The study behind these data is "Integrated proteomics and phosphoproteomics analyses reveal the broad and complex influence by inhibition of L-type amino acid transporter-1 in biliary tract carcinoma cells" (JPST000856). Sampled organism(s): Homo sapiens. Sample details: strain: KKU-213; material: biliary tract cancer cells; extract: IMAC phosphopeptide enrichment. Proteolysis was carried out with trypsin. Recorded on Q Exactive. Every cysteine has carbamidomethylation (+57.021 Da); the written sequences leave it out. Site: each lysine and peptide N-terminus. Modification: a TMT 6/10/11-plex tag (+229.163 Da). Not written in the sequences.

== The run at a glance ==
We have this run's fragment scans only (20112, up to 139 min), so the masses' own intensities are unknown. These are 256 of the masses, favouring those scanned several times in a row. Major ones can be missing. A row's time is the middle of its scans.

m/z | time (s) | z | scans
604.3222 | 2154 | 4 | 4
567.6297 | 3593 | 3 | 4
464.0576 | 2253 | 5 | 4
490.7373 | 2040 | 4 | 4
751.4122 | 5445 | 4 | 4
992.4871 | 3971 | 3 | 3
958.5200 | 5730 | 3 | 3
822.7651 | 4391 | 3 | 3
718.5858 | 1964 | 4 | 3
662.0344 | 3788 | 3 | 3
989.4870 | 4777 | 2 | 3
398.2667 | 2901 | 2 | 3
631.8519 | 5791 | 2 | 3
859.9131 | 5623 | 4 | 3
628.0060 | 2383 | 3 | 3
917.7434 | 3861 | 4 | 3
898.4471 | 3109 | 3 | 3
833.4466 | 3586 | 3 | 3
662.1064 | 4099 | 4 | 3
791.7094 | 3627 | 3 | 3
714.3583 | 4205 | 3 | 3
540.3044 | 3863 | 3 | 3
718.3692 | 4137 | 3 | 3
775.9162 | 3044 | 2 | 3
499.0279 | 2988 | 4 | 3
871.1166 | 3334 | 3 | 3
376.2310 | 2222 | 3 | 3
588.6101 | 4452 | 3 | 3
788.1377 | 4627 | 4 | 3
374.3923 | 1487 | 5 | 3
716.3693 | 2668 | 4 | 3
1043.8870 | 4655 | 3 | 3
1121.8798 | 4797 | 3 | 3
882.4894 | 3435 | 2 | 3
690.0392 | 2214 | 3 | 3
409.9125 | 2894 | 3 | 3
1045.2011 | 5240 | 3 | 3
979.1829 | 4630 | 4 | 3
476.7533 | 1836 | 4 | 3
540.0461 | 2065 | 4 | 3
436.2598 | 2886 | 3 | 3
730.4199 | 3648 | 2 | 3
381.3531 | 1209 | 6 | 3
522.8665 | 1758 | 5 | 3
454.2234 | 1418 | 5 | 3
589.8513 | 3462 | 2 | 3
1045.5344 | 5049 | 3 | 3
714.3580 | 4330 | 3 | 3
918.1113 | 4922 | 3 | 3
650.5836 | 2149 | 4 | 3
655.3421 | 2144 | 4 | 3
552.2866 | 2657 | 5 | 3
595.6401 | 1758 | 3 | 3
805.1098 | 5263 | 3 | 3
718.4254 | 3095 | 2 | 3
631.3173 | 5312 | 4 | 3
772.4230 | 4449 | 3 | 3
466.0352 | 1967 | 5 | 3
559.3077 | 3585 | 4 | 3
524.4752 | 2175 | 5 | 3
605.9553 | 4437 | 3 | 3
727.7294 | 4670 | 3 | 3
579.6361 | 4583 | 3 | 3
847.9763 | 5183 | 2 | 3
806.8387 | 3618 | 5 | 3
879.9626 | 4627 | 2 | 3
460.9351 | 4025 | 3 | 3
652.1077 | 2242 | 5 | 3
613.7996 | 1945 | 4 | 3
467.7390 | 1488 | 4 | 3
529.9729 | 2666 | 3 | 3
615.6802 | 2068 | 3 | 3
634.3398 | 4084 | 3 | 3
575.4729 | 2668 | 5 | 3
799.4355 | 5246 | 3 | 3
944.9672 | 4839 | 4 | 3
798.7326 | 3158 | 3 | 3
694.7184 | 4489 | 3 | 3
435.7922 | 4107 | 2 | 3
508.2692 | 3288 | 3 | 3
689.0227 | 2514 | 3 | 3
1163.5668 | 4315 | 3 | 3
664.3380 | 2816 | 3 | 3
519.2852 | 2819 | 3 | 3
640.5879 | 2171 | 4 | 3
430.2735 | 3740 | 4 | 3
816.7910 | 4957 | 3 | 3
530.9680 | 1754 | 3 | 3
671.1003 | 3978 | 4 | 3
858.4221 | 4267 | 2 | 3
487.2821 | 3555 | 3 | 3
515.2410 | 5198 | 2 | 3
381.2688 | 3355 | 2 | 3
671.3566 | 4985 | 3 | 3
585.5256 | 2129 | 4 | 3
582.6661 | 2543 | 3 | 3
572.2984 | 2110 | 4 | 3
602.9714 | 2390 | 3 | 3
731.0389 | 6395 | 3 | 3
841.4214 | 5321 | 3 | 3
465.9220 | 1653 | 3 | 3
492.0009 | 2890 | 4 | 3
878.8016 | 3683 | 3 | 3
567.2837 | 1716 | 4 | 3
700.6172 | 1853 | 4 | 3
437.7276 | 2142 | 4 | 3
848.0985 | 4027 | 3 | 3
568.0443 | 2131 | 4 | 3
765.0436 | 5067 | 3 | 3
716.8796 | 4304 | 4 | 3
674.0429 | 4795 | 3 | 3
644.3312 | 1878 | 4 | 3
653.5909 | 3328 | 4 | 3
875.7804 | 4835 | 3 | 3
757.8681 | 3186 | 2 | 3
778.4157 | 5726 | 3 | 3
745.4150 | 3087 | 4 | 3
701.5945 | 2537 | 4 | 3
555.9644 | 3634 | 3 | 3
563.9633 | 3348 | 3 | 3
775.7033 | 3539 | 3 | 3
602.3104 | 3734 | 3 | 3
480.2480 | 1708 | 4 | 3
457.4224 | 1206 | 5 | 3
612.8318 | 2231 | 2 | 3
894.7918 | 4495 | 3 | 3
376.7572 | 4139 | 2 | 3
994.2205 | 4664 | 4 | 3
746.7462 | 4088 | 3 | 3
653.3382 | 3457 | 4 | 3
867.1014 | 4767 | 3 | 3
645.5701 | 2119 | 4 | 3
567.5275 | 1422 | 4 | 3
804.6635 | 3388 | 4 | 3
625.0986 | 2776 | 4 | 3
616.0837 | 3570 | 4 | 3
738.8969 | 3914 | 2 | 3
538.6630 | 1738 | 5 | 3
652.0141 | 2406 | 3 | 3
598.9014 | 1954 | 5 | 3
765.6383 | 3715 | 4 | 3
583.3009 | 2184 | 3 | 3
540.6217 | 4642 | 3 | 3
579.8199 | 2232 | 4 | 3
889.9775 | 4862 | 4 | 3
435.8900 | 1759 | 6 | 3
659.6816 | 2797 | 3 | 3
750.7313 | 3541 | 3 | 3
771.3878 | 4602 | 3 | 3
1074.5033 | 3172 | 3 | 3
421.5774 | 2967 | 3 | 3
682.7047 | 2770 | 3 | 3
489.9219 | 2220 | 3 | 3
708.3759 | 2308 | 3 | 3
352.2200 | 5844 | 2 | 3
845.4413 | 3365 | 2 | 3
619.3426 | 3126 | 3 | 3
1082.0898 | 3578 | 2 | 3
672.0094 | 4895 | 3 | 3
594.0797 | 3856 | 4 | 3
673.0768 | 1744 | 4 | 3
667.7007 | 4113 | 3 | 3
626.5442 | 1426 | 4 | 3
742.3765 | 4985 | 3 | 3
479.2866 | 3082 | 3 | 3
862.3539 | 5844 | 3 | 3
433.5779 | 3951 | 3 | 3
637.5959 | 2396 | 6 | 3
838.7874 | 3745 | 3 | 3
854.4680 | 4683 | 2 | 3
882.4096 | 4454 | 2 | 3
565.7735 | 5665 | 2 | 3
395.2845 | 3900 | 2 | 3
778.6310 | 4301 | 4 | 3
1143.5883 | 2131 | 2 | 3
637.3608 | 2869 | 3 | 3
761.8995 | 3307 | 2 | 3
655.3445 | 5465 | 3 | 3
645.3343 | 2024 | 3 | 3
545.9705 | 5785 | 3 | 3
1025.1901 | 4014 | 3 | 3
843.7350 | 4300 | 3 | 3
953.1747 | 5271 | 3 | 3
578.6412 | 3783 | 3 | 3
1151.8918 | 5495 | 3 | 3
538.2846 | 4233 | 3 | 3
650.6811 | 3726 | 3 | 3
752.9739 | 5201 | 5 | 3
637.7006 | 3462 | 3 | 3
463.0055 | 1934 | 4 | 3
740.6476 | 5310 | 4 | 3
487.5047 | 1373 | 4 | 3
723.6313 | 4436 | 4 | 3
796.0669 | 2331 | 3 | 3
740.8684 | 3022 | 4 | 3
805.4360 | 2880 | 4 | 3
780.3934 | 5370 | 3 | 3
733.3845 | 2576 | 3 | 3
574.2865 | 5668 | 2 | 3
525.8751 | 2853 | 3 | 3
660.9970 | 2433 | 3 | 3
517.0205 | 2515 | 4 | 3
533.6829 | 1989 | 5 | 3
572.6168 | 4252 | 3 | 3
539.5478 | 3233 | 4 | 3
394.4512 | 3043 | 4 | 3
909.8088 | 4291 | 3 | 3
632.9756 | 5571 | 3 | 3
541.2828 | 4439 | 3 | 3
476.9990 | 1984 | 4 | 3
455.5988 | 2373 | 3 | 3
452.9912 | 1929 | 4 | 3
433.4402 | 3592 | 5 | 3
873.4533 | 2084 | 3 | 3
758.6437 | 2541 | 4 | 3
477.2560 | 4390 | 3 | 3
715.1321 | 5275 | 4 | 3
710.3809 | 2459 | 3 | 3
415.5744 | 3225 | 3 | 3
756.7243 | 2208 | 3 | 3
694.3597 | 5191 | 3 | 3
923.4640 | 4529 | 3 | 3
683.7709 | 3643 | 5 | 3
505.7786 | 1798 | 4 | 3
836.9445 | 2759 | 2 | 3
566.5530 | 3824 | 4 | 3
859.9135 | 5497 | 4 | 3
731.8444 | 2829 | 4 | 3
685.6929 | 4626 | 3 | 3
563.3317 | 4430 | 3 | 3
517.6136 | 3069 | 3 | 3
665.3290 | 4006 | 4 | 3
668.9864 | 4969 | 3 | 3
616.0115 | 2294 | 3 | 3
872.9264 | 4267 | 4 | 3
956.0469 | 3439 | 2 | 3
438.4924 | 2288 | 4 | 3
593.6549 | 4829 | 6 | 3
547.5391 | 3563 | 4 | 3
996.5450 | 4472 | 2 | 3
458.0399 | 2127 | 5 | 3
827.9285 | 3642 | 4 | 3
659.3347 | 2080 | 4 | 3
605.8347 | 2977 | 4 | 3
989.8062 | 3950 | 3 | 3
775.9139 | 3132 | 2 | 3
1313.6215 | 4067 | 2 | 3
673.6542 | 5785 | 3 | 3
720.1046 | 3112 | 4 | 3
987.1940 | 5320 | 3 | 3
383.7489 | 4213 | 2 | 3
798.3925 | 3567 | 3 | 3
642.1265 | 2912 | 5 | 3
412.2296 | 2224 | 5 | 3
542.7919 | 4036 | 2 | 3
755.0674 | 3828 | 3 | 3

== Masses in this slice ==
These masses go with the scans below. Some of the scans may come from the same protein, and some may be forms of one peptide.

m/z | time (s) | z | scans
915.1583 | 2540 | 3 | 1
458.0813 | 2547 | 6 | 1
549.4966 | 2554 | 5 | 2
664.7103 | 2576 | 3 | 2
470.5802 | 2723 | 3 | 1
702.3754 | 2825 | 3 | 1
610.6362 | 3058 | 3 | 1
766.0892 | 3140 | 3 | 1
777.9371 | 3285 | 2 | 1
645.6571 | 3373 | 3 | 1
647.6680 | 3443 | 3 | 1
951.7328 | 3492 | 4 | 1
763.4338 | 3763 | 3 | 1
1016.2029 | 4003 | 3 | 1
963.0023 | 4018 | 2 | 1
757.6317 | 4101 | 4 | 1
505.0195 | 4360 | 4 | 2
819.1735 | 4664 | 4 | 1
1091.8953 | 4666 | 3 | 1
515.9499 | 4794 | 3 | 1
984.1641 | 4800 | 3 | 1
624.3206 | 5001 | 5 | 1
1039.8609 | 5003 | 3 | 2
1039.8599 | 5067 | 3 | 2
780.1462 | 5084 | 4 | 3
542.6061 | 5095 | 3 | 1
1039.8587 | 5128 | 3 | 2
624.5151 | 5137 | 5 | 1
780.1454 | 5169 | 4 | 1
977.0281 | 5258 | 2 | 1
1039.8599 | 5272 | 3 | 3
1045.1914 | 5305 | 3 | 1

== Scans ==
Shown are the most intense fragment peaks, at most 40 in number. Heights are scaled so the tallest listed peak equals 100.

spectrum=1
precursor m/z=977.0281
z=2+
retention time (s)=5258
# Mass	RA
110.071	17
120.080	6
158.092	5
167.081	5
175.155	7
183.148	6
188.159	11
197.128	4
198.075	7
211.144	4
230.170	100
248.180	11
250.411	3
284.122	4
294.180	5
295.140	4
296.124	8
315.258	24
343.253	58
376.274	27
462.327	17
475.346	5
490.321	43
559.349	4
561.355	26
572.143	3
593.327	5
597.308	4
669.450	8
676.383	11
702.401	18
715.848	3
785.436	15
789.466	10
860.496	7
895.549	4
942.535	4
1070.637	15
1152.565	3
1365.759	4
First choice: LFPDT(ph)PLALDANK
Probability correct: 99%
Source protein: Interleukin enhancer-binding factor 3 (ILF3, Q12906)
Matched peaks: 230.170 -> cleaved tag, 343.253 -> b1, 490.321 -> b2, 376.274 -> y1, 561.355 -> y3, 315.258 -> a1, 702.401 -> b4, 462.327 -> a2, 785.436 -> b5-H3PO4, 1070.637 -> y8, 676.383 -> y4, 789.466 -> y5, 860.496 -> y6, 120.080 -> immonium F, 183.148 -> internal PL-CO, 1365.759 -> b11-H3PO4, 211.144 -> internal PL

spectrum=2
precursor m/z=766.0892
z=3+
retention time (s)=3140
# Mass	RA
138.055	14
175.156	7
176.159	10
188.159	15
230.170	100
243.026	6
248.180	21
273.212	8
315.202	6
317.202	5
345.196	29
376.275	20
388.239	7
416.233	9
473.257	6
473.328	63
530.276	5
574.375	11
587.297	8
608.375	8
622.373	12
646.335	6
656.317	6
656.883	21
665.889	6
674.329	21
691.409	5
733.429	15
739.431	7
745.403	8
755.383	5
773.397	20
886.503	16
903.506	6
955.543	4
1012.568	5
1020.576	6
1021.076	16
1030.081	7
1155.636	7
First choice: DAGGGSVLKS(ph)PSQTPK
Probability correct: 95%
Source protein: Histamine H1 receptor (HRH1, P35367)
Matched peaks: 230.170 -> cleaved tag, 473.328 -> y2, 345.196 -> b1, 656.883 -> b10-H3PO4++, 674.329 -> b6, 773.397 -> b7, 376.275 -> y1, 733.429 -> p-H3PO4+++, 622.373 -> b9++, 574.375 -> y3, 416.233 -> b2, 745.403 -> a7, 587.297 -> b5, 388.239 -> a2, 473.257 -> b3, 646.335 -> a6, 903.506 -> y13-H2O++, 656.317 -> b6-H2O, 755.383 -> b7-H2O, 317.202 -> a1, 530.276 -> b4, 955.543 -> y7-H3PO4

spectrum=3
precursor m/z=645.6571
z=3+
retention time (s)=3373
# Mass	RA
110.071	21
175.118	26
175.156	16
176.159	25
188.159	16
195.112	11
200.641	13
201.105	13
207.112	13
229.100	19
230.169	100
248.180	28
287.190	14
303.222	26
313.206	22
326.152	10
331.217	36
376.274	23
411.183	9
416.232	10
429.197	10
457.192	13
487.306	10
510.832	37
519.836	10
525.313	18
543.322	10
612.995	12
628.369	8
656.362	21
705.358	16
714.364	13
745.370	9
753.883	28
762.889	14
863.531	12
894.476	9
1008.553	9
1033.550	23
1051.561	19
First choice: TPPMMPGS(ph)QRPLSAR
Probability correct: 55%
Competing matches: T(ph)PPMMPGSQRPLSAR (35%)
The site of the modification is ambiguous.
Source protein: Erbin (ERBIN, Q96RT1)
Matched peaks for the first candidate: 230.169 -> cleaved tag, 331.217 -> b1, 753.883 -> y14-H3PO4++, 175.118 -> y1, 303.222 -> a1, 656.362 -> b4, 705.358 -> y13-H3PO4++, 457.192 -> internal PPMM, 612.995 -> p-H3PO4+++, 326.152 -> internal PPM, 543.322 -> y5, 628.369 -> a4

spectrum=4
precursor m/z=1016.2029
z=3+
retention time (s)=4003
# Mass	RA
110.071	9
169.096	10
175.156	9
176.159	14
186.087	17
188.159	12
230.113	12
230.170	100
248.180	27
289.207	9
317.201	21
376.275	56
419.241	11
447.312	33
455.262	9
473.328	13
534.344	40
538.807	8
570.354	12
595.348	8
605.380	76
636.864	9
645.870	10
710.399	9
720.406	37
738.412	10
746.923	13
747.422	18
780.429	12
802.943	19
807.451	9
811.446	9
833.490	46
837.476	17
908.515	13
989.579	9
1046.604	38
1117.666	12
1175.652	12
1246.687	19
First choice: SPRPTS(ph)APAITQGQVAEGGVLDASAK
Probability correct: 65%
Competing matches: SPRPT(ph)SAPAITQGQVAEGGVLDASAK (30%)
The site of the modification is ambiguous.
Source protein: Protein 4.1 (EPB41, P11171)
Matched peaks for the first candidate: 230.170 -> cleaved tag, 605.380 -> y4, 376.275 -> y1, 833.490 -> y6, 534.344 -> y3, 1046.604 -> y9, 720.406 -> y5, 447.312 -> y2, 317.201 -> b1, 1246.687 -> y11, 837.476 -> b6-H3PO4, 186.087 -> internal QG, 908.515 -> b7-H3PO4, 230.113 -> internal TQ, 1175.652 -> y10, 570.354 -> b3, 419.241 -> b6-H3PO4++, 645.870 -> b11-H3PO4++, 169.096 -> internal AP, 738.412 -> b13-H3PO4++, 289.207 -> a1, 989.579 -> y8, 595.348 -> b10-H3PO4++, 538.807 -> b9-H3PO4++

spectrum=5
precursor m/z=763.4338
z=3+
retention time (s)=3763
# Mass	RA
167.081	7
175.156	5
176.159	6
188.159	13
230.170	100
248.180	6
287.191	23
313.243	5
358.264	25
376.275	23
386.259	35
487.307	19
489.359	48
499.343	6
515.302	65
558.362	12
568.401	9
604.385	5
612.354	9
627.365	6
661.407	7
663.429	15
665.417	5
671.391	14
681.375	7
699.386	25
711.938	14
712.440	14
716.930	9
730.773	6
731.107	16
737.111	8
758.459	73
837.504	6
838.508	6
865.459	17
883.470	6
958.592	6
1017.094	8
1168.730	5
First choice: GVEPSPS(ph)PIKPGDIK
Probability correct: 98%
Source protein: Ubiquitin recognition factor in ER-associated degradation protein 1 (UFD1, Q92890)
Matched peaks: 230.170 -> cleaved tag, 758.459 -> y5, 515.302 -> b3, 489.359 -> y2, 386.259 -> b2, 699.386 -> b5, 358.264 -> a2, 287.191 -> b1, 376.275 -> y1, 487.307 -> a3, 865.459 -> b7-H3PO4, 731.107 -> p-H3PO4+++ iso1, 663.429 -> y8++, 671.391 -> a5, 558.362 -> y6++, 568.401 -> internal PIK, 716.930 -> b10-H3PO4++, 612.354 -> b4, 681.375 -> b5-H2O, 661.407 -> y4, 730.773 -> p-H3PO4+++, 838.508 -> y12-H3PO4++, 627.365 -> internal KPGD, 837.504 -> internal PIKPGD, 604.385 -> y3

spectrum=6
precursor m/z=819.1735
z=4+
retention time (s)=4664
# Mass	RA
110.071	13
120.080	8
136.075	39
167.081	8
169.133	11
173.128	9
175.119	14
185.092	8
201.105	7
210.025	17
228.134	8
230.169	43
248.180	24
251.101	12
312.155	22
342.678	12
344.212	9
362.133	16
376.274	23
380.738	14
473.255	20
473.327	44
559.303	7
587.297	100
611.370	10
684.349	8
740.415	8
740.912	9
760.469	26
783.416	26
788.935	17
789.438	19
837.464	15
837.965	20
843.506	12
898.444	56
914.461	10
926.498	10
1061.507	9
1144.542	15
First choice: NENPVDYTVQIPPSTTYAIT(ph)PMKR
Probability correct: 90%
Source protein: Interleukin enhancer-binding factor 3 (ILF3, Q12906)
Matched peaks: 587.297 -> b3, 898.444 -> b6, 230.169 -> cleaved tag, 136.075 -> immonium Y, 760.469 -> y4, 783.416 -> b5, 312.155 -> internal PVD, 473.255 -> b2, 837.965 -> y13-H3PO4++ iso1, 789.438 -> y12-H3PO4++ iso1, 788.935 -> y12-H3PO4++, 1144.542 -> b8-H2O, 837.464 -> y13-H3PO4++, 175.119 -> y1, 380.738 -> y4++, 843.506 -> y5-H3PO4, 344.212 -> b1, 740.912 -> y11-H3PO4++ iso1, 1061.507 -> b7, 185.092 -> internal PS, 684.349 -> b4, 228.134 -> internal VQ, 740.415 -> y11-H3PO4++, 167.081 -> internal PS-H2O, 559.303 -> a3

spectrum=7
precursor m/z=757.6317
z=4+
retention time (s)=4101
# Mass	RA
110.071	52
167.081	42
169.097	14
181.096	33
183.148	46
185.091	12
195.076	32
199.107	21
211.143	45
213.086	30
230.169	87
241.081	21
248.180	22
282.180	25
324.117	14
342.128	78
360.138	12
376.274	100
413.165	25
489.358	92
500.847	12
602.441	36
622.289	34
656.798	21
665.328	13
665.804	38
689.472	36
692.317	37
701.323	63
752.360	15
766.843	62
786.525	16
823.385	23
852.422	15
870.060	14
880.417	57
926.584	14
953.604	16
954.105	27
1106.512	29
First choice: SSSSSSQPEHSAMLVSTAAS(ph)PSLIK
Probability correct: 90%
Source protein: Lamina-associated polypeptide 2, isoform alpha (TMPO, P42166)
Matched peaks: 376.274 -> y1, 489.358 -> y2, 230.169 -> cleaved tag, 701.323 -> b12++, 766.843 -> b13++, 880.417 -> b7, 110.071 -> immonium H, 167.081 -> internal PS-H2O, 665.804 -> b11++, 692.317 -> b12-H2O++, 689.472 -> y4, 602.441 -> y3, 622.289 -> b10++, 1106.512 -> b9, 823.385 -> b14++, 656.798 -> b11-H2O++, 786.525 -> y5, 752.360 -> b6, 852.422 -> a7, 926.584 -> y7-H3PO4, 665.328 -> b5, 185.091 -> internal PS

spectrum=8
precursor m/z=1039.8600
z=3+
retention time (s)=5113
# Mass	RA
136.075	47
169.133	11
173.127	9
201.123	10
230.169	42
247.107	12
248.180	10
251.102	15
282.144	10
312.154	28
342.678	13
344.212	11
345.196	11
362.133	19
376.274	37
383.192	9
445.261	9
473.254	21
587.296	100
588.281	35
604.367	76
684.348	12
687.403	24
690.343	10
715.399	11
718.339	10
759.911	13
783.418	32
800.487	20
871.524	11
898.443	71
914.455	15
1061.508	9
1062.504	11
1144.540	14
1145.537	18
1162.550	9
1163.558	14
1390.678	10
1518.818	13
Compared with scan 6, this peptide measures about 156.11 Da lighter. Recurring here: that scan's b1, b2, b3, b4, b5, b6 and b7. Moved by the same mass: that scan's y4 to 604.367 (y3 here).
First choice: NENPVDYTVQIPPSTTYAIT(ph)PMK
Probability correct: 99%
Source protein: Interleukin enhancer-binding factor 3 (ILF3, Q12906)
Matched peaks: 587.296 -> b3, 604.367 -> y3, 898.443 -> b6, 136.075 -> immonium Y, 230.169 -> cleaved tag, 376.274 -> y1, 783.418 -> b5, 312.154 -> internal PVD, 687.403 -> y4-H3PO4, 473.254 -> b2, 800.487 -> y5-H3PO4, 1145.537 -> b8-NH3, 1144.540 -> b8-H2O, 684.348 -> b4, 871.524 -> y6-H3PO4, 1062.504 -> b7 iso1, 344.212 -> b1, 282.144 -> internal PPS, 201.123 -> internal TV, 1162.550 -> b8, 445.261 -> a2, 1061.508 -> b7, 173.127 -> internal TV-CO, 383.192 -> internal PPST

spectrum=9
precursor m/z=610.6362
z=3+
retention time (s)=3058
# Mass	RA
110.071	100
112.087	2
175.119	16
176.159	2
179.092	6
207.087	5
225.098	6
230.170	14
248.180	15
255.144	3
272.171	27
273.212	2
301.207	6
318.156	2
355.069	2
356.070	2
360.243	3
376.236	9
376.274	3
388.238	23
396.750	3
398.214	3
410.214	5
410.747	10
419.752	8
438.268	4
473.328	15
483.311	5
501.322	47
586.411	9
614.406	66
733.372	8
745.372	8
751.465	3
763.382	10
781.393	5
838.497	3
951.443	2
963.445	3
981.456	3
First choice: ASLLHSMPTHSS(ph)PR
Probability correct: 65%
Competing matches: ASLLHSMPTHS(ph)SPR (10%); ASLLHSMPT(ph)HSSPR (10%); ASLLHS(ph)MPTHSSPR (10%)
The site of the modification is ambiguous.
Source protein: CLIP-associating protein 2 (CLASP2, O75122)
Matched peaks for the first candidate: 110.071 -> immonium H, 614.406 -> b4, 501.322 -> b3, 272.171 -> y2, 388.238 -> b2, 175.119 -> y1, 473.328 -> a3, 230.170 -> cleaved tag, 763.382 -> y7-H3PO4, 410.747 -> b6-H2O++, 376.236 -> b5++, 586.411 -> a4, 419.752 -> b6++, 301.207 -> b1, 225.098 -> internal HS, 207.087 -> internal HS-H2O, 483.311 -> b3-H2O, 751.465 -> b5, 255.144 -> y2-NH3, 360.243 -> a2, 981.456 -> y9-H3PO4, 838.497 -> b6, 273.212 -> a1, 112.087 -> immonium R-NH3

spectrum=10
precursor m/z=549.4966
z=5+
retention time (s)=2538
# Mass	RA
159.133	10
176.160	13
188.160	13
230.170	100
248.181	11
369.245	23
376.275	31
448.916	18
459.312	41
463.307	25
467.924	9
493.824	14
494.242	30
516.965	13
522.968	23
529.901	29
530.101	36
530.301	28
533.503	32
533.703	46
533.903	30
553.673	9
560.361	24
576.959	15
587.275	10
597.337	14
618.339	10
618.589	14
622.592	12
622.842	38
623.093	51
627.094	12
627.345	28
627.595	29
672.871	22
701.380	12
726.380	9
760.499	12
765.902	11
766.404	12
First choice: RPMEEDGEEKS(ph)PSKK
Probability correct: 85%
Competing matches: RPMEEDGEEKSPS(ph)KK (5%)
The site of the modification is ambiguous.
Source protein: Interleukin enhancer-binding factor 3 (ILF3, Q12906)
Matched peaks for the first candidate: 230.170 -> cleaved tag, 459.312 -> y4++, 530.101 -> p-H3PO4^5 iso1, 376.275 -> y1, 494.242 -> b6++, 529.901 -> p-H3PO4^5, 530.301 -> p-H3PO4^5 iso2, 597.337 -> b3-NH3, 493.824 -> y5-H3PO4++, 587.275 -> b8++, 726.380 -> b4-NH3

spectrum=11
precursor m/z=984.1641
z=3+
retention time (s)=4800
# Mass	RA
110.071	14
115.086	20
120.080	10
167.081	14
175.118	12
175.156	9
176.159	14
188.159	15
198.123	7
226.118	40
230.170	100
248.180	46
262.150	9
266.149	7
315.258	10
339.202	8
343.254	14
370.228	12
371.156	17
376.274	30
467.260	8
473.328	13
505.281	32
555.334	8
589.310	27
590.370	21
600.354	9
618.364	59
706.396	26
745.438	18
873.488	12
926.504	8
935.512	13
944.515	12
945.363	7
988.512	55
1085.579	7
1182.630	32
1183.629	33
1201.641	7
First choice: SSTLPSADPQLQSQPSLNLS(ph)PVMSR via the M+1 peak
Probability correct: 80%
Competing matches: SSTLPSADPQLQSQPS(ph)LNLSPVMSR via the M+1 peak (10%)
The site of the modification is ambiguous.
Source protein: Transcription factor E2F7 (E2F7, Q96AV8)
Matched peaks for the first candidate: 230.170 -> cleaved tag, 618.364 -> b4, 988.512 -> b8, 1183.629 -> y11-H3PO4 iso1, 1182.630 -> y11-H3PO4, 505.281 -> b3, 589.310 -> y5, 590.370 -> a4, 371.156 -> internal PSAD, 873.488 -> b7, 175.118 -> y1, 600.354 -> b4-H2O, 262.150 -> y2, 339.202 -> internal PQL, 467.260 -> internal PQLQ

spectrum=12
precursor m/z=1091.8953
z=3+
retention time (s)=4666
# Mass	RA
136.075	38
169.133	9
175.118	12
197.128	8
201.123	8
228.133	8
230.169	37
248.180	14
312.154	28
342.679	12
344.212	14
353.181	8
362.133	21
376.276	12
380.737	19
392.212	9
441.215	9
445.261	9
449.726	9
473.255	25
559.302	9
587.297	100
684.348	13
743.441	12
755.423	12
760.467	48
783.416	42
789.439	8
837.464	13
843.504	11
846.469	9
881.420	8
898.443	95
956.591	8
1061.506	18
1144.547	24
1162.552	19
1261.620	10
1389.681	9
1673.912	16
The same neutral mass as scan 6, at another charge and at about the same time. Recurring here: that scan's b3, b4, b5, b6, b7, y1, y4 and y4++.
First choice: NENPVDYTVQIPPSTTYAIT(ph)PMKR
Probability correct: 98%
Source protein: Interleukin enhancer-binding factor 3 (ILF3, Q12906)
Matched peaks: 587.297 -> b3, 898.443 -> b6, 760.467 -> y4, 783.416 -> b5, 136.075 -> immonium Y, 230.169 -> cleaved tag, 312.154 -> internal PVD, 473.255 -> b2, 1144.547 -> b8-H2O, 380.737 -> y4++, 1162.552 -> b8, 1061.506 -> b7, 1673.912 -> y13-H3PO4, 344.212 -> b1, 837.464 -> y13-H3PO4++, 684.348 -> b4, 743.441 -> y4-NH3, 755.423 -> a5, 175.118 -> y1, 843.504 -> y5-H3PO4, 1261.620 -> b9, 559.302 -> a3, 445.261 -> a2, 1389.681 -> b10, 169.133 -> internal PV-CO, 881.420 -> b6-NH3, 228.133 -> internal VQ, 201.123 -> internal TV, 197.128 -> internal PV, 956.591 -> y6-H3PO4

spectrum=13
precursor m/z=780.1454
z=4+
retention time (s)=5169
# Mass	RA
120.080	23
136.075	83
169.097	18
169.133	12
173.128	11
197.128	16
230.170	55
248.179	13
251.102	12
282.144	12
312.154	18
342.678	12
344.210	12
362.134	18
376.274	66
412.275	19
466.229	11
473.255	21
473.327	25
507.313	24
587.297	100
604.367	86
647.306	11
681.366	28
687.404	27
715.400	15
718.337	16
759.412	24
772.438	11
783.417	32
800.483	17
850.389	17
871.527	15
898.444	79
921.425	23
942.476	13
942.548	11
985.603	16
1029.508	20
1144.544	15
Same neutral mass as scan 8, in a different charge state. The peaks in common include scan 8's b1, b2, b3, b5, b6, y1 and y3.
First choice: NENPVDYTVQIPPSTTYAIT(ph)PMK
Probability correct: 99%
Source protein: Interleukin enhancer-binding factor 3 (ILF3, Q12906)
Matched peaks: 587.297 -> b3, 604.367 -> y3, 136.075 -> immonium Y, 898.444 -> b6, 376.274 -> y1, 230.170 -> cleaved tag, 783.417 -> b5, 687.404 -> y4-H3PO4, 507.313 -> y2, 759.412 -> y12-H3PO4++, 473.255 -> b2, 312.154 -> internal PVD, 800.483 -> y5-H3PO4, 197.128 -> internal PV, 871.527 -> y6-H3PO4, 1144.544 -> b8-H2O, 282.144 -> internal PPS, 344.210 -> b1, 169.133 -> internal PV-CO, 647.306 -> internal PPSTTY

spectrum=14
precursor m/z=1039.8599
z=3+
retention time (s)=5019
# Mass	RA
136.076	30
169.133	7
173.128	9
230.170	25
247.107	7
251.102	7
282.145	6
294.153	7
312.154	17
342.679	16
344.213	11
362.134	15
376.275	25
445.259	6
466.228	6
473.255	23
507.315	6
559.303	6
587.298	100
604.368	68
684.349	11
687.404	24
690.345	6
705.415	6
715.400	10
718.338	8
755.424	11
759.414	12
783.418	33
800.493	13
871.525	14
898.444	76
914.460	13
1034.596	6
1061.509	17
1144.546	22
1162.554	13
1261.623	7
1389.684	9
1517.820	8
Same precursor as scan 8, but 2 min earlier. Recurring here: scan 8's b3, b4, b5, b6, b7, b8, y1 and y3.
First choice: NENPVDYTVQIPPSTTYAIT(ph)PMK
Probability correct: 99%
Source protein: Interleukin enhancer-binding factor 3 (ILF3, Q12906)
Matched peaks: 587.298 -> b3, 898.444 -> b6, 604.368 -> y3, 783.418 -> b5, 136.076 -> immonium Y, 230.170 -> cleaved tag, 376.275 -> y1, 687.404 -> y4-H3PO4, 473.255 -> b2, 1144.546 -> b8-H2O, 1061.509 -> b7, 312.154 -> internal PVD, 871.525 -> y6-H3PO4, 1162.554 -> b8, 800.493 -> y5-H3PO4, 759.414 -> y12-H3PO4++, 344.213 -> b1, 684.349 -> b4, 755.424 -> a5, 1389.684 -> b10, 1517.820 -> y12-H3PO4, 1261.623 -> b9, 559.303 -> a3, 507.315 -> y2, 445.259 -> a2, 1034.596 -> y7-H3PO4, 282.145 -> internal PPS

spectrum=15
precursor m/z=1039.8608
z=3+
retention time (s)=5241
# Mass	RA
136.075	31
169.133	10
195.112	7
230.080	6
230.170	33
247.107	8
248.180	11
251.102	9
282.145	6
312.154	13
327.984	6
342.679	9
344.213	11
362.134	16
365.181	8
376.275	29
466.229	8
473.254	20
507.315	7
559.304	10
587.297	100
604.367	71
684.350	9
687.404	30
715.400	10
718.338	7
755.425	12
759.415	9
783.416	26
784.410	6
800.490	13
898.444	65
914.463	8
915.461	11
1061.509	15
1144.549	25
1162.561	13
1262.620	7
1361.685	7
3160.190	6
Same precursor as scan 8, but 2 min later. The peaks in common include scan 8's b3, b4, b5, b6, b7, b8, y1 and y3.
First choice: NENPVDYTVQIPPSTTYAIT(ph)PMK
Probability correct: 99%
Source protein: Interleukin enhancer-binding factor 3 (ILF3, Q12906)
Matched peaks: 587.297 -> b3, 604.367 -> y3, 898.444 -> b6, 230.170 -> cleaved tag, 136.075 -> immonium Y, 687.404 -> y4-H3PO4, 376.275 -> y1, 783.416 -> b5, 1144.549 -> b8-H2O, 473.254 -> b2, 1061.509 -> b7, 800.490 -> y5-H3PO4, 1162.561 -> b8, 312.154 -> internal PVD, 755.425 -> a5, 344.213 -> b1, 559.304 -> a3, 759.415 -> y12-H3PO4++, 684.350 -> b4, 507.315 -> y2, 195.112 -> internal PP, 282.145 -> internal PPS

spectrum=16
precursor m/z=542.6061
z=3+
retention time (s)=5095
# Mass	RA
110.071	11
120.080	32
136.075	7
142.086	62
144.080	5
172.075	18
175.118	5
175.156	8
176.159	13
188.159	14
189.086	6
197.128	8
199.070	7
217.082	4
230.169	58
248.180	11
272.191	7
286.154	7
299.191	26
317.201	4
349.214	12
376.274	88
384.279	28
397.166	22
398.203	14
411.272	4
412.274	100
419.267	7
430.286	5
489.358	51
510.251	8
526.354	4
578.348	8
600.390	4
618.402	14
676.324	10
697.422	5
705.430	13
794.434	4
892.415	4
First choice: S(ph)LPS(ph)FSEIK
Probability correct: 98%
Source protein: Histamine H1 receptor (HRH1, P35367)
Matched peaks: 412.274 -> b2-H3PO4, 376.274 -> y1, 230.169 -> cleaved tag, 489.358 -> y2, 120.080 -> immonium F, 397.166 -> b1, 618.402 -> y3, 705.430 -> y4, 676.324 -> b4-H3PO4, 510.251 -> b2, 199.070 -> internal SE-H2O, 189.086 -> internal SE-CO, 217.082 -> internal SE, 600.390 -> y3-H2O

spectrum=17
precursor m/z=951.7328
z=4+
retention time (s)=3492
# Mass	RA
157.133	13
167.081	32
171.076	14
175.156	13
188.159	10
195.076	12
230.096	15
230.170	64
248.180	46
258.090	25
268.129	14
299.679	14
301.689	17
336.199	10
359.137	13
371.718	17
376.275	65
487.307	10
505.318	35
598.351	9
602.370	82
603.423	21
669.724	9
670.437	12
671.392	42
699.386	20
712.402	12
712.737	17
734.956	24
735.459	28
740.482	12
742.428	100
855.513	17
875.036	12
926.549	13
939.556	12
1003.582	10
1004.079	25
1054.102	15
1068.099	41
First choice: ANDLVQLAIS(ph)VT(ph)EEMLPIHQDELLAHTGK
Probability correct: 20%
Competing matches: LESLYSDEEDESAVGADKIQMTWTRDK (5%); other (75%)
Different peptides fit this precursor.
Source protein: Melanoma-associated antigen E2 (MAGEE2, Q8TD90), if the peptide is right
Matched peaks for the first candidate: 742.428 -> b5, 376.275 -> y1, 671.392 -> y4, 371.718 -> y5++, 855.513 -> y6, 336.199 -> y4++

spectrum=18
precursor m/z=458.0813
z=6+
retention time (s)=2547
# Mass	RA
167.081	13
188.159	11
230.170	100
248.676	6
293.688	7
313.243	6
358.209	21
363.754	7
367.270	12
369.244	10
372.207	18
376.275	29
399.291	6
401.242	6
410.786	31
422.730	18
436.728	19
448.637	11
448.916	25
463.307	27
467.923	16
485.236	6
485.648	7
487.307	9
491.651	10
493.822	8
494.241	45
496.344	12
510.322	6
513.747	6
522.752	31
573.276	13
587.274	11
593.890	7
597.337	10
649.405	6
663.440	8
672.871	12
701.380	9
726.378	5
Same neutral mass as scan 10, at another charge and at about the same time. Shared peaks include that scan's b6++, b8++ and y1.
First choice: RPMEEDGEEKS(ph)PSKK
Probability correct: 50%
Competing matches: RPMEEDGEEKSPS(ph)KK (45%)
The site of the modification is ambiguous.
Source protein: Interleukin enhancer-binding factor 3 (ILF3, Q12906)
Matched peaks for the first candidate: 230.170 -> cleaved tag, 494.241 -> b6++, 522.752 -> b7++, 410.786 -> y3++, 376.275 -> y1, 436.728 -> b5++, 372.207 -> b4++, 367.270 -> y2++, 587.274 -> b8++, 597.337 -> b3-NH3, 493.822 -> y5-H3PO4++, 485.236 -> b6-H2O++, 513.747 -> b7-H2O++, 726.378 -> b4-NH3

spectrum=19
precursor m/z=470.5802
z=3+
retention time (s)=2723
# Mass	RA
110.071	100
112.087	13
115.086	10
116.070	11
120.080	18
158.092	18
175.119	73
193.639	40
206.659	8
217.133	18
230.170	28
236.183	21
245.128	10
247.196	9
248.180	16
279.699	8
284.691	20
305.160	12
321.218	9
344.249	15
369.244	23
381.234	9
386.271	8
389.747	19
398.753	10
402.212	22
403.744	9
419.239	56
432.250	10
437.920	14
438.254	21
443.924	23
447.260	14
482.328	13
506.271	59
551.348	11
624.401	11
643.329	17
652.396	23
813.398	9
First choice: RLS(ph)THSPFR
Probability correct: 90%
Competing matches: RLST(ph)HSPFR (5%)
The site of the modification is ambiguous.
Source protein: Protein 4.1 (EPB41, P11171)
Matched peaks for the first candidate: 110.071 -> immonium H, 175.119 -> y1, 506.271 -> y4, 419.239 -> y3, 193.639 -> b1++, 230.170 -> cleaved tag, 402.212 -> y3-NH3, 438.254 -> p-H3PO4+++ iso1, 284.691 -> b3-H3PO4++, 120.080 -> immonium F, 158.092 -> y1-NH3, 643.329 -> y5, 447.260 -> b6-H3PO4++, 437.920 -> p-H3PO4+++, 112.087 -> immonium R-NH3, 482.328 -> b2-NH3, 305.160 -> y2-NH3, 245.128 -> y4-NH3++, 813.398 -> y7-H3PO4, 403.744 -> b5-H3PO4++, 386.271 -> b1

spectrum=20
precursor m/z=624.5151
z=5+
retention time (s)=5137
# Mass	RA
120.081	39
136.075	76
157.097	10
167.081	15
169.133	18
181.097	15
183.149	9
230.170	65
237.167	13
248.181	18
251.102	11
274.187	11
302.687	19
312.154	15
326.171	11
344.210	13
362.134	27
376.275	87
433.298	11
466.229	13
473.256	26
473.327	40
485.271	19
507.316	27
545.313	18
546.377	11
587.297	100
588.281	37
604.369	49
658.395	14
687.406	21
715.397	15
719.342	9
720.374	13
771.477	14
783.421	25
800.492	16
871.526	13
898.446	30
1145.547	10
First choice: NENPVDYTVQIPPSTTYAIT(ph)PMK via the M+1 peak
Probability correct: 98%
Source protein: Interleukin enhancer-binding factor 3 (ILF3, Q12906)
Matched peaks: 587.297 -> b3, 376.275 -> y1, 136.075 -> immonium Y, 230.170 -> cleaved tag, 604.369 -> y3, 898.446 -> b6, 507.316 -> y2, 473.256 -> b2, 783.421 -> b5, 687.406 -> y4-H3PO4, 302.687 -> y3++, 800.492 -> y5-H3PO4, 312.154 -> internal PVD, 871.526 -> y6-H3PO4, 344.210 -> b1

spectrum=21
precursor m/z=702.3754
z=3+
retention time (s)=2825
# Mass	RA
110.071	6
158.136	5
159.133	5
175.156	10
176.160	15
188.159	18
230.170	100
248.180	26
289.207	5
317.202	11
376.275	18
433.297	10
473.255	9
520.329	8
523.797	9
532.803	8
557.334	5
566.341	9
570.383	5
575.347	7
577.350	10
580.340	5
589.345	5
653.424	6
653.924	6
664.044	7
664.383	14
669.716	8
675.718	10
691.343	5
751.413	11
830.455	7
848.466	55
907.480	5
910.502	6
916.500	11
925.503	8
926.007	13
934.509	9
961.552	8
First choice: SSS(ph)ESKLPSSGSGK
Probability correct: 40%
Competing matches: SS(ph)SESKLPSSGSGK (35%); SSSES(ph)KLPSSGSGK (15%)
The site of the modification is ambiguous.
Source protein: Receptor-interacting serine/threonine-protein kinase 4 (RIPK4, P57078)
Matched peaks for the first candidate: 230.170 -> cleaved tag, 848.466 -> y7, 376.275 -> y1, 664.383 -> y5, 317.202 -> b1, 751.413 -> y6, 577.350 -> y4, 433.297 -> y2, 473.255 -> b3-H3PO4, 523.797 -> b6-H3PO4++, 669.716 -> p-H3PO4+++, 961.552 -> y8, 520.329 -> y3, 830.455 -> y7-H2O, 580.340 -> b7-H3PO4++, 289.207 -> a1

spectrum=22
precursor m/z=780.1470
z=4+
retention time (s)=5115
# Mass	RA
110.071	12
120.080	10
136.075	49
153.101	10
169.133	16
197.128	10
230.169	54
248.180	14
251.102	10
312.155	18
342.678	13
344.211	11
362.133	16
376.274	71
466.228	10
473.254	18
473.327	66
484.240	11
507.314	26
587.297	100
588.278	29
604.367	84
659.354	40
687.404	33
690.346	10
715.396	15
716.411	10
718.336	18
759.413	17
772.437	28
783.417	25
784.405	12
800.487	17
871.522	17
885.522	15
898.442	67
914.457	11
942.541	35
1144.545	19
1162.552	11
Same neutral mass as scan 8, in a different charge state and at about the same time. Shared peaks include scan 8's b1, b2, b3, b5, b6, b8, y1 and y3.
First choice: NENPVDYTVQIPPSTTYAIT(ph)PMK
Probability correct: 99%
Source protein: Interleukin enhancer-binding factor 3 (ILF3, Q12906)
Matched peaks: 587.297 -> b3, 604.367 -> y3, 376.274 -> y1, 898.442 -> b6, 230.169 -> cleaved tag, 136.075 -> immonium Y, 687.404 -> y4-H3PO4, 507.314 -> y2, 783.417 -> b5, 1144.545 -> b8-H2O, 473.254 -> b2, 312.155 -> internal PVD, 871.522 -> y6-H3PO4, 759.413 -> y12-H3PO4++, 800.487 -> y5-H3PO4, 169.133 -> internal PV-CO, 344.211 -> b1, 484.240 -> internal PPSTT, 1162.552 -> b8, 197.128 -> internal PV

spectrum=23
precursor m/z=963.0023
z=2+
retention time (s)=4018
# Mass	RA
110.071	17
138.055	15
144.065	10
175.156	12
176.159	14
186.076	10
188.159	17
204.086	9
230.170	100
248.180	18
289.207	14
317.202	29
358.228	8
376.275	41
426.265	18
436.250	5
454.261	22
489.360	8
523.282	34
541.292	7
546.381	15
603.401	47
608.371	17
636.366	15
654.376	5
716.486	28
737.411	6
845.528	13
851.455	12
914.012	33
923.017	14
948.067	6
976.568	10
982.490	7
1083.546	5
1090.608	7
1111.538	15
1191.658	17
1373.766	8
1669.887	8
First choice: SHSIT(ph)NMEIGGLK
Probability correct: 95%
Source protein: Erbin (ERBIN, Q96RT1)
Matched peaks: 230.170 -> cleaved tag, 603.401 -> y4, 376.275 -> y1, 523.282 -> b3-H2O, 914.012 -> p-H3PO4++, 317.202 -> b1, 716.486 -> y5, 454.261 -> b2, 426.265 -> a2, 110.071 -> immonium H, 636.366 -> b4-H2O, 1111.538 -> b8-H3PO4, 546.381 -> y3, 289.207 -> a1, 845.528 -> y6, 851.455 -> b6-H3PO4, 976.568 -> y7, 489.360 -> y2, 1373.766 -> y11-H3PO4, 1090.608 -> y8, 541.292 -> b3, 982.490 -> b7-H3PO4, 737.411 -> b5-H3PO4, 436.250 -> b2-H2O, 654.376 -> b4

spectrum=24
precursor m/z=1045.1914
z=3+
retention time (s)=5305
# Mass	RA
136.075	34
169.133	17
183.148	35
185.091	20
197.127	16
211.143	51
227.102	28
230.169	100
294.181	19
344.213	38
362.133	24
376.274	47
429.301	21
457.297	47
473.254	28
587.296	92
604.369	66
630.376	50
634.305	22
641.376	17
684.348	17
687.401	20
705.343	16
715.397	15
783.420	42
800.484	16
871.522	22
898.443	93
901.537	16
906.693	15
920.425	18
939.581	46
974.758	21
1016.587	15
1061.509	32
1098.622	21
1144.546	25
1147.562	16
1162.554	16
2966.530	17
Against scan 15, this peptide measures about 15.99 Da heavier. The peaks in common include scan 15's b2, b3, b4, b5, b6, b7, b8 and y1.
First choice: NENPVDYTVQIPPSTTYAIT(ph)PM(ox)K
Probability correct: 85%
Competing matches: other (15%)
Source protein: Interleukin enhancer-binding factor 3 (ILF3, Q12906)
Matched peaks: 230.169 -> cleaved tag, 898.443 -> b6, 587.296 -> b3, 376.274 -> y1, 783.420 -> b5, 344.213 -> b1, 136.075 -> immonium Y, 1061.509 -> b7, 473.254 -> b2, 1144.546 -> b8-H2O, 684.348 -> b4, 1162.554 -> b8

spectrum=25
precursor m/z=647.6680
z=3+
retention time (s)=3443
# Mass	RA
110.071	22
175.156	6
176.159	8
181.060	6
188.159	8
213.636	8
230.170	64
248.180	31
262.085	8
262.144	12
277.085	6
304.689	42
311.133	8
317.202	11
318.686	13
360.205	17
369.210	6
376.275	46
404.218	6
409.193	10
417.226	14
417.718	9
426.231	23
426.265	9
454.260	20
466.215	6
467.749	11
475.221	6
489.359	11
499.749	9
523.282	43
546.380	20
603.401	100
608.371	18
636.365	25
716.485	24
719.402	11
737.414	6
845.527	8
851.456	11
Relative to scan 23, this peptide measures about 15.99 Da heavier. Recurring here: scan 23's b1, b2, y1, y2, y3, y4, y5 and y6.
First choice: SHS(ph)ITNM(ox)EIGGLK
Probability correct: 99%
Source protein: Erbin (ERBIN, Q96RT1)
Matched peaks: 603.401 -> y4, 230.170 -> cleaved tag, 376.275 -> y1, 523.282 -> b3-H3PO4, 636.365 -> b4-H3PO4, 716.485 -> y5, 426.231 -> b6-H3PO4++, 110.071 -> immonium H, 546.380 -> y3, 454.260 -> b2, 318.686 -> b4-H3PO4++, 262.144 -> b3-H3PO4++, 851.456 -> b6-H3PO4, 317.202 -> b1, 489.359 -> y2, 409.193 -> b5-H2O++, 499.749 -> b7-H3PO4++, 426.265 -> a2, 845.527 -> y6, 262.085 -> internal NM(ox), 311.133 -> b3++, 369.210 -> b5-H3PO4++, 737.414 -> b5-H3PO4, 466.215 -> b6-H2O++, 277.085 -> internal M(ox)E, 475.221 -> b6++

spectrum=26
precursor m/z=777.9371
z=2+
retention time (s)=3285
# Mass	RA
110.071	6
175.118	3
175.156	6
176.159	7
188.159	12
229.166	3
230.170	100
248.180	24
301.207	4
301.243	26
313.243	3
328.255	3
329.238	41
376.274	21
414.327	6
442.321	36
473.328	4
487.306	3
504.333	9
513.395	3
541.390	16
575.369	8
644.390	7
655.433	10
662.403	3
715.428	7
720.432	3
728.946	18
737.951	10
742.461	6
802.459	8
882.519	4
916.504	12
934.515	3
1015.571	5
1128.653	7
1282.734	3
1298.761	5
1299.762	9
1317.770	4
First choice: VLVNSAS(ph)AQK
Probability correct: 98%
Source protein: CLIP-associating protein 2 (CLASP2, O75122)
Matched peaks: 230.170 -> cleaved tag, 329.238 -> b1, 442.321 -> b2, 301.243 -> a1, 376.274 -> y1, 728.946 -> p-H3PO4++, 541.390 -> b3, 916.504 -> y7-H3PO4, 655.433 -> b4, 504.333 -> y2, 575.369 -> y3, 802.459 -> y6-H3PO4, 1128.653 -> y9-H3PO4, 715.428 -> y5-H3PO4, 644.390 -> y4-H3PO4, 742.461 -> b5, 414.327 -> a2, 1015.571 -> y8-H3PO4, 882.519 -> b7-H3PO4, 513.395 -> a3, 487.306 -> y2-NH3

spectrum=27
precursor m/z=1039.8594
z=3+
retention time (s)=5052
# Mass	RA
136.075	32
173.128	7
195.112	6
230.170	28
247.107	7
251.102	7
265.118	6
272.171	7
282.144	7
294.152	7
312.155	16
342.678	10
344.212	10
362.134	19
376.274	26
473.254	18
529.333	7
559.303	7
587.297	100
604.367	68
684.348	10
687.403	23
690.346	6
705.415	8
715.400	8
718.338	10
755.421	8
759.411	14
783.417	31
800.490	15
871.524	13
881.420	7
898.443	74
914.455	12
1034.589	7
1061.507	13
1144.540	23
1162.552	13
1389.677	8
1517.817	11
The same precursor as scan 14. Shared peaks include scan 14's b4, b5, b6, b7, b8, b10, y1 and y3.
First choice: NENPVDYTVQIPPSTTYAIT(ph)PMK
Probability correct: 99%
Source protein: Interleukin enhancer-binding factor 3 (ILF3, Q12906)
Matched peaks: 587.297 -> b3, 898.443 -> b6, 604.367 -> y3, 136.075 -> immonium Y, 783.417 -> b5, 230.170 -> cleaved tag, 376.274 -> y1, 1144.540 -> b8-H2O, 687.403 -> y4-H3PO4, 473.254 -> b2, 312.155 -> internal PVD, 800.490 -> y5-H3PO4, 759.411 -> y12-H3PO4++, 1061.507 -> b7, 871.524 -> y6-H3PO4, 1162.552 -> b8, 1517.817 -> y12-H3PO4, 344.212 -> b1, 684.348 -> b4, 755.421 -> a5, 1389.677 -> b10, 1034.589 -> y7-H3PO4, 247.107 -> internal YT-H2O, 881.420 -> b6-NH3, 282.144 -> internal PPS, 559.303 -> a3, 265.118 -> internal YT, 195.112 -> internal PP

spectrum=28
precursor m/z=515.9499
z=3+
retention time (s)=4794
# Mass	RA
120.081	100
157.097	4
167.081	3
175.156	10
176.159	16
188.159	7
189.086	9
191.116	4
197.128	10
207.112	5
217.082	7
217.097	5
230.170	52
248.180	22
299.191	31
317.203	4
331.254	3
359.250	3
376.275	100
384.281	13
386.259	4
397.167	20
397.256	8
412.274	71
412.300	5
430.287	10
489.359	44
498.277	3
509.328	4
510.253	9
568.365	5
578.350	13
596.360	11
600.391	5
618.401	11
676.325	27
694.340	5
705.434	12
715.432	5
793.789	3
Against scan 16, the neutral mass is about 79.97 Da lighter. Recurring here: scan 16's b1, b2, y1, y2, y3 and y4.
First choice: S(ph)LPSFSEIK
Probability correct: 99%
Source protein: Histamine H1 receptor (HRH1, P35367)
Matched peaks: 376.275 -> y1, 120.081 -> immonium F, 412.274 -> b2-H3PO4, 230.170 -> cleaved tag, 489.359 -> y2, 676.325 -> b4-H2O, 397.167 -> b1, 705.434 -> y4, 596.360 -> b4-H3PO4, 618.401 -> y3, 510.253 -> b2, 189.086 -> internal SE-CO, 217.082 -> internal SE, 600.391 -> y3-H2O, 694.340 -> b4, 509.328 -> b3-H3PO4, 359.250 -> y1-NH3

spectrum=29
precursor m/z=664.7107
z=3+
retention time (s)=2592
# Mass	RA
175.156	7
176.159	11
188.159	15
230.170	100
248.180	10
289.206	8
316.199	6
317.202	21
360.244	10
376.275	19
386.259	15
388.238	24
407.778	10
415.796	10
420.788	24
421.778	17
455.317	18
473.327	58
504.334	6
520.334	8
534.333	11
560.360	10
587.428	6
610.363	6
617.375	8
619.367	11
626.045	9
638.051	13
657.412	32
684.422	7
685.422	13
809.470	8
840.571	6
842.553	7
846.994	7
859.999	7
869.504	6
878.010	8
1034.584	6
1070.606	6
First choice: KVAT(ph)PPNQNQK
Probability correct: 90%
Source protein: Transmembrane protein 214 (TMEM214, Q6NUQ4)
Matched peaks: 230.170 -> cleaved tag, 420.788 -> b4-H3PO4++, 376.275 -> y1, 587.428 -> b1, 504.334 -> y2, 840.571 -> b4-H3PO4

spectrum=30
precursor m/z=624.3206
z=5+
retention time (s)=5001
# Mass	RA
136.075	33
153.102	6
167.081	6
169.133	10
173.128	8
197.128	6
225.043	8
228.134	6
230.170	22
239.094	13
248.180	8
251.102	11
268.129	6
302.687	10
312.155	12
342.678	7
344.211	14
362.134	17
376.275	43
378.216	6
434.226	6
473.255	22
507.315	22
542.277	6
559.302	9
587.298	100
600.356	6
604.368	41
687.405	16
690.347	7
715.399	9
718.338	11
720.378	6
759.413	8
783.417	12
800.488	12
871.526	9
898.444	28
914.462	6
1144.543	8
Same neutral mass as scan 15, in a different charge state, but 4 min earlier. The peaks in common include that scan's b1, b2, b3, b5, b6, y1, y2 and y3.
First choice: NENPVDYTVQIPPSTTYAIT(ph)PMK
Probability correct: 99%
Source protein: Interleukin enhancer-binding factor 3 (ILF3, Q12906)
Matched peaks: 587.298 -> b3, 376.275 -> y1, 604.368 -> y3, 136.075 -> immonium Y, 898.444 -> b6, 230.170 -> cleaved tag, 473.255 -> b2, 507.315 -> y2, 687.405 -> y4-H3PO4, 344.211 -> b1, 800.488 -> y5-H3PO4, 312.155 -> internal PVD, 783.417 -> b5, 169.133 -> internal PV-CO, 302.687 -> y3++, 559.302 -> a3, 871.526 -> y6-H3PO4, 1144.543 -> b8-H2O, 759.413 -> y12-H3PO4++, 228.134 -> internal VQ, 197.128 -> internal PV

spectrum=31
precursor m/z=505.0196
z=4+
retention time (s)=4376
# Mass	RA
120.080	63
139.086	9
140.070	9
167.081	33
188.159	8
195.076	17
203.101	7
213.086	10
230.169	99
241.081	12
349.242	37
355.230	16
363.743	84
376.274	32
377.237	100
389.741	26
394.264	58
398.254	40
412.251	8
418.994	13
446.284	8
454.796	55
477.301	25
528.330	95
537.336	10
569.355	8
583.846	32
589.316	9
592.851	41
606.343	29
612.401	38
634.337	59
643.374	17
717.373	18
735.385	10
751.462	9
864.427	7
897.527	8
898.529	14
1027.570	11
First choice: FQETEFLS(ph)PPRK
Probability correct: 99%
Source protein: Lamina-associated polypeptide 2, isoform alpha (TMPO, P42166)
Matched peaks: 377.237 -> b1, 230.169 -> cleaved tag, 528.330 -> y7-H3PO4++, 363.743 -> y4++, 120.080 -> immonium F, 634.337 -> b3, 454.796 -> y6-H3PO4++, 592.851 -> y8-H3PO4++, 398.254 -> y5-H3PO4++, 612.401 -> y3-NH3, 349.242 -> a1, 376.274 -> y1, 606.343 -> a3, 477.301 -> a2, 717.373 -> b4-H2O, 643.374 -> y9-H3PO4++, 355.230 -> y4-NH3++, 735.385 -> b4, 864.427 -> b5

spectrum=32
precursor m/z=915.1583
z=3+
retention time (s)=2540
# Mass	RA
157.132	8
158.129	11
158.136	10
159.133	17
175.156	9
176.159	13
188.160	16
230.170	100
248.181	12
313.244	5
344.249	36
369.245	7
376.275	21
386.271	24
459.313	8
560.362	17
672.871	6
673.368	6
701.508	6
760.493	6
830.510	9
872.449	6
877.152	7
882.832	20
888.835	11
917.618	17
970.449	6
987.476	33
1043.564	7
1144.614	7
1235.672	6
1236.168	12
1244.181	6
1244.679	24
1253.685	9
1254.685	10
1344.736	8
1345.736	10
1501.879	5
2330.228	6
First choice: RPMEEDGEEKS(ph)PSKK
Probability correct: 90%
Source protein: Interleukin enhancer-binding factor 3 (ILF3, Q12906)
Matched peaks: 230.170 -> cleaved tag, 987.476 -> b6, 386.271 -> b1, 376.275 -> y1, 917.618 -> y4, 459.313 -> y4++, 872.449 -> b5, 673.368 -> internal GEEK, 970.449 -> b6-NH3

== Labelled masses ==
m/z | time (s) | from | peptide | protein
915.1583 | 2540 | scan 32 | RPMEEDGEEKS(ph)PSKK | ILF3
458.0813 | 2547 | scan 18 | RPMEEDGEEKS(ph)PSKK (site uncertain) | ILF3
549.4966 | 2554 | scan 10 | RPMEEDGEEKS(ph)PSKK (site uncertain) | ILF3
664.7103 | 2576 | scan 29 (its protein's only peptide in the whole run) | KVAT(ph)PPNQNQK | TMEM214 (rests on one peptide)
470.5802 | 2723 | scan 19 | RLS(ph)THSPFR (site uncertain) | EPB41
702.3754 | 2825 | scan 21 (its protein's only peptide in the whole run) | SSS(ph)ESKLPSSGSGK (site uncertain) | RIPK4 (rests on one peptide)
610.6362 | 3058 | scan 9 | ASLLHSMPTHSS(ph)PR (site uncertain) | CLASP2
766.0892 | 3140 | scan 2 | DAGGGSVLKS(ph)PSQTPK | HRH1
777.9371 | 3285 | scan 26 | VLVNSAS(ph)AQK | CLASP2
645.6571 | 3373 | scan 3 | TPPMMPGS(ph)QRPLSAR (site uncertain) | ERBIN
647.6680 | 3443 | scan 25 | SHS(ph)ITNM(ox)EIGGLK | ERBIN
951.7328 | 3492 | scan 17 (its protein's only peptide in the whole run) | ANDLVQLAIS(ph)VT(ph)EEMLPIHQDELLAHTGK (only a guess) | MAGEE2, if the peptide is right (rests on one peptide)
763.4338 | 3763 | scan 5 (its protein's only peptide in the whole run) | GVEPSPS(ph)PIKPGDIK | UFD1 (rests on one peptide)
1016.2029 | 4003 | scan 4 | SPRPTS(ph)APAITQGQVAEGGVLDASAK (site uncertain) | EPB41
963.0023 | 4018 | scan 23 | SHSIT(ph)NMEIGGLK | ERBIN
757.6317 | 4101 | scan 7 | SSSSSSQPEHSAMLVSTAAS(ph)PSLIK | TMPO
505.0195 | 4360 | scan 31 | FQETEFLS(ph)PPRK | TMPO
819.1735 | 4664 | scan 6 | NENPVDYTVQIPPSTTYAIT(ph)PMKR | ILF3
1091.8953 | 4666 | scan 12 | NENPVDYTVQIPPSTTYAIT(ph)PMKR | ILF3
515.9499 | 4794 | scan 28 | S(ph)LPSFSEIK | HRH1
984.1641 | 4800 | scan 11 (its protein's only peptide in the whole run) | SSTLPSADPQLQSQPSLNLS(ph)PVMSR via the M+1 peak (site uncertain) | E2F7 (rests on one peptide)
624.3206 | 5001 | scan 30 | NENPVDYTVQIPPSTTYAIT(ph)PMK | ILF3
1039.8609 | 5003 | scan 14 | NENPVDYTVQIPPSTTYAIT(ph)PMK | ILF3
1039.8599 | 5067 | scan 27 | NENPVDYTVQIPPSTTYAIT(ph)PMK | ILF3
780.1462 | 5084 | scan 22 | NENPVDYTVQIPPSTTYAIT(ph)PMK | ILF3
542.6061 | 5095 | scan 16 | S(ph)LPS(ph)FSEIK | HRH1
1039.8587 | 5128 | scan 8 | NENPVDYTVQIPPSTTYAIT(ph)PMK | ILF3
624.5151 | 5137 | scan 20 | NENPVDYTVQIPPSTTYAIT(ph)PMK via the M+1 peak | ILF3
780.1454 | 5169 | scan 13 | NENPVDYTVQIPPSTTYAIT(ph)PMK | ILF3
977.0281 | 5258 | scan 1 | LFPDT(ph)PLALDANK | ILF3
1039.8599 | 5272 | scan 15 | NENPVDYTVQIPPSTTYAIT(ph)PMK | ILF3
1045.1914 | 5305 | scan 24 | NENPVDYTVQIPPSTTYAIT(ph)PM(ox)K | ILF3

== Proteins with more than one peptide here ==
- Scans 1, 6, 8, 10, 12, 13, 14, 15, 18, 20, 22, 24, 27, 30 and 32: 4 peptides of Interleukin enhancer-binding factor 3 (ILF3, Q12906). These scans cover residues 349-386 and 588-600 of its 894 residues.
- Scans 2, 16 and 28: 2 peptides of Histamine H1 receptor (HRH1, P35367). These scans cover residues 230-238 and 266-281 of its 487 residues.
- Scans 3, 23 and 25: 2 peptides of Erbin (ERBIN, Q96RT1). These scans cover residues 870-882 and 1116-1130 of its 1412 residues.
- Scans 4 and 19: 2 peptides of Protein 4.1 (EPB41, P11171). These scans cover residues 555-580 and 707-715 of its 864 residues.
- Scans 7 and 31: 2 peptides of Lamina-associated polypeptide 2, isoform alpha (TMPO, P42166). These scans cover residues 291-315 and 417-428 of its 694 residues.
- Scans 9 and 26: 2 peptides of CLIP-associating protein 2 (CLASP2, O75122). These scans cover residues 483-492 and 1002-1015 of its 1294 residues.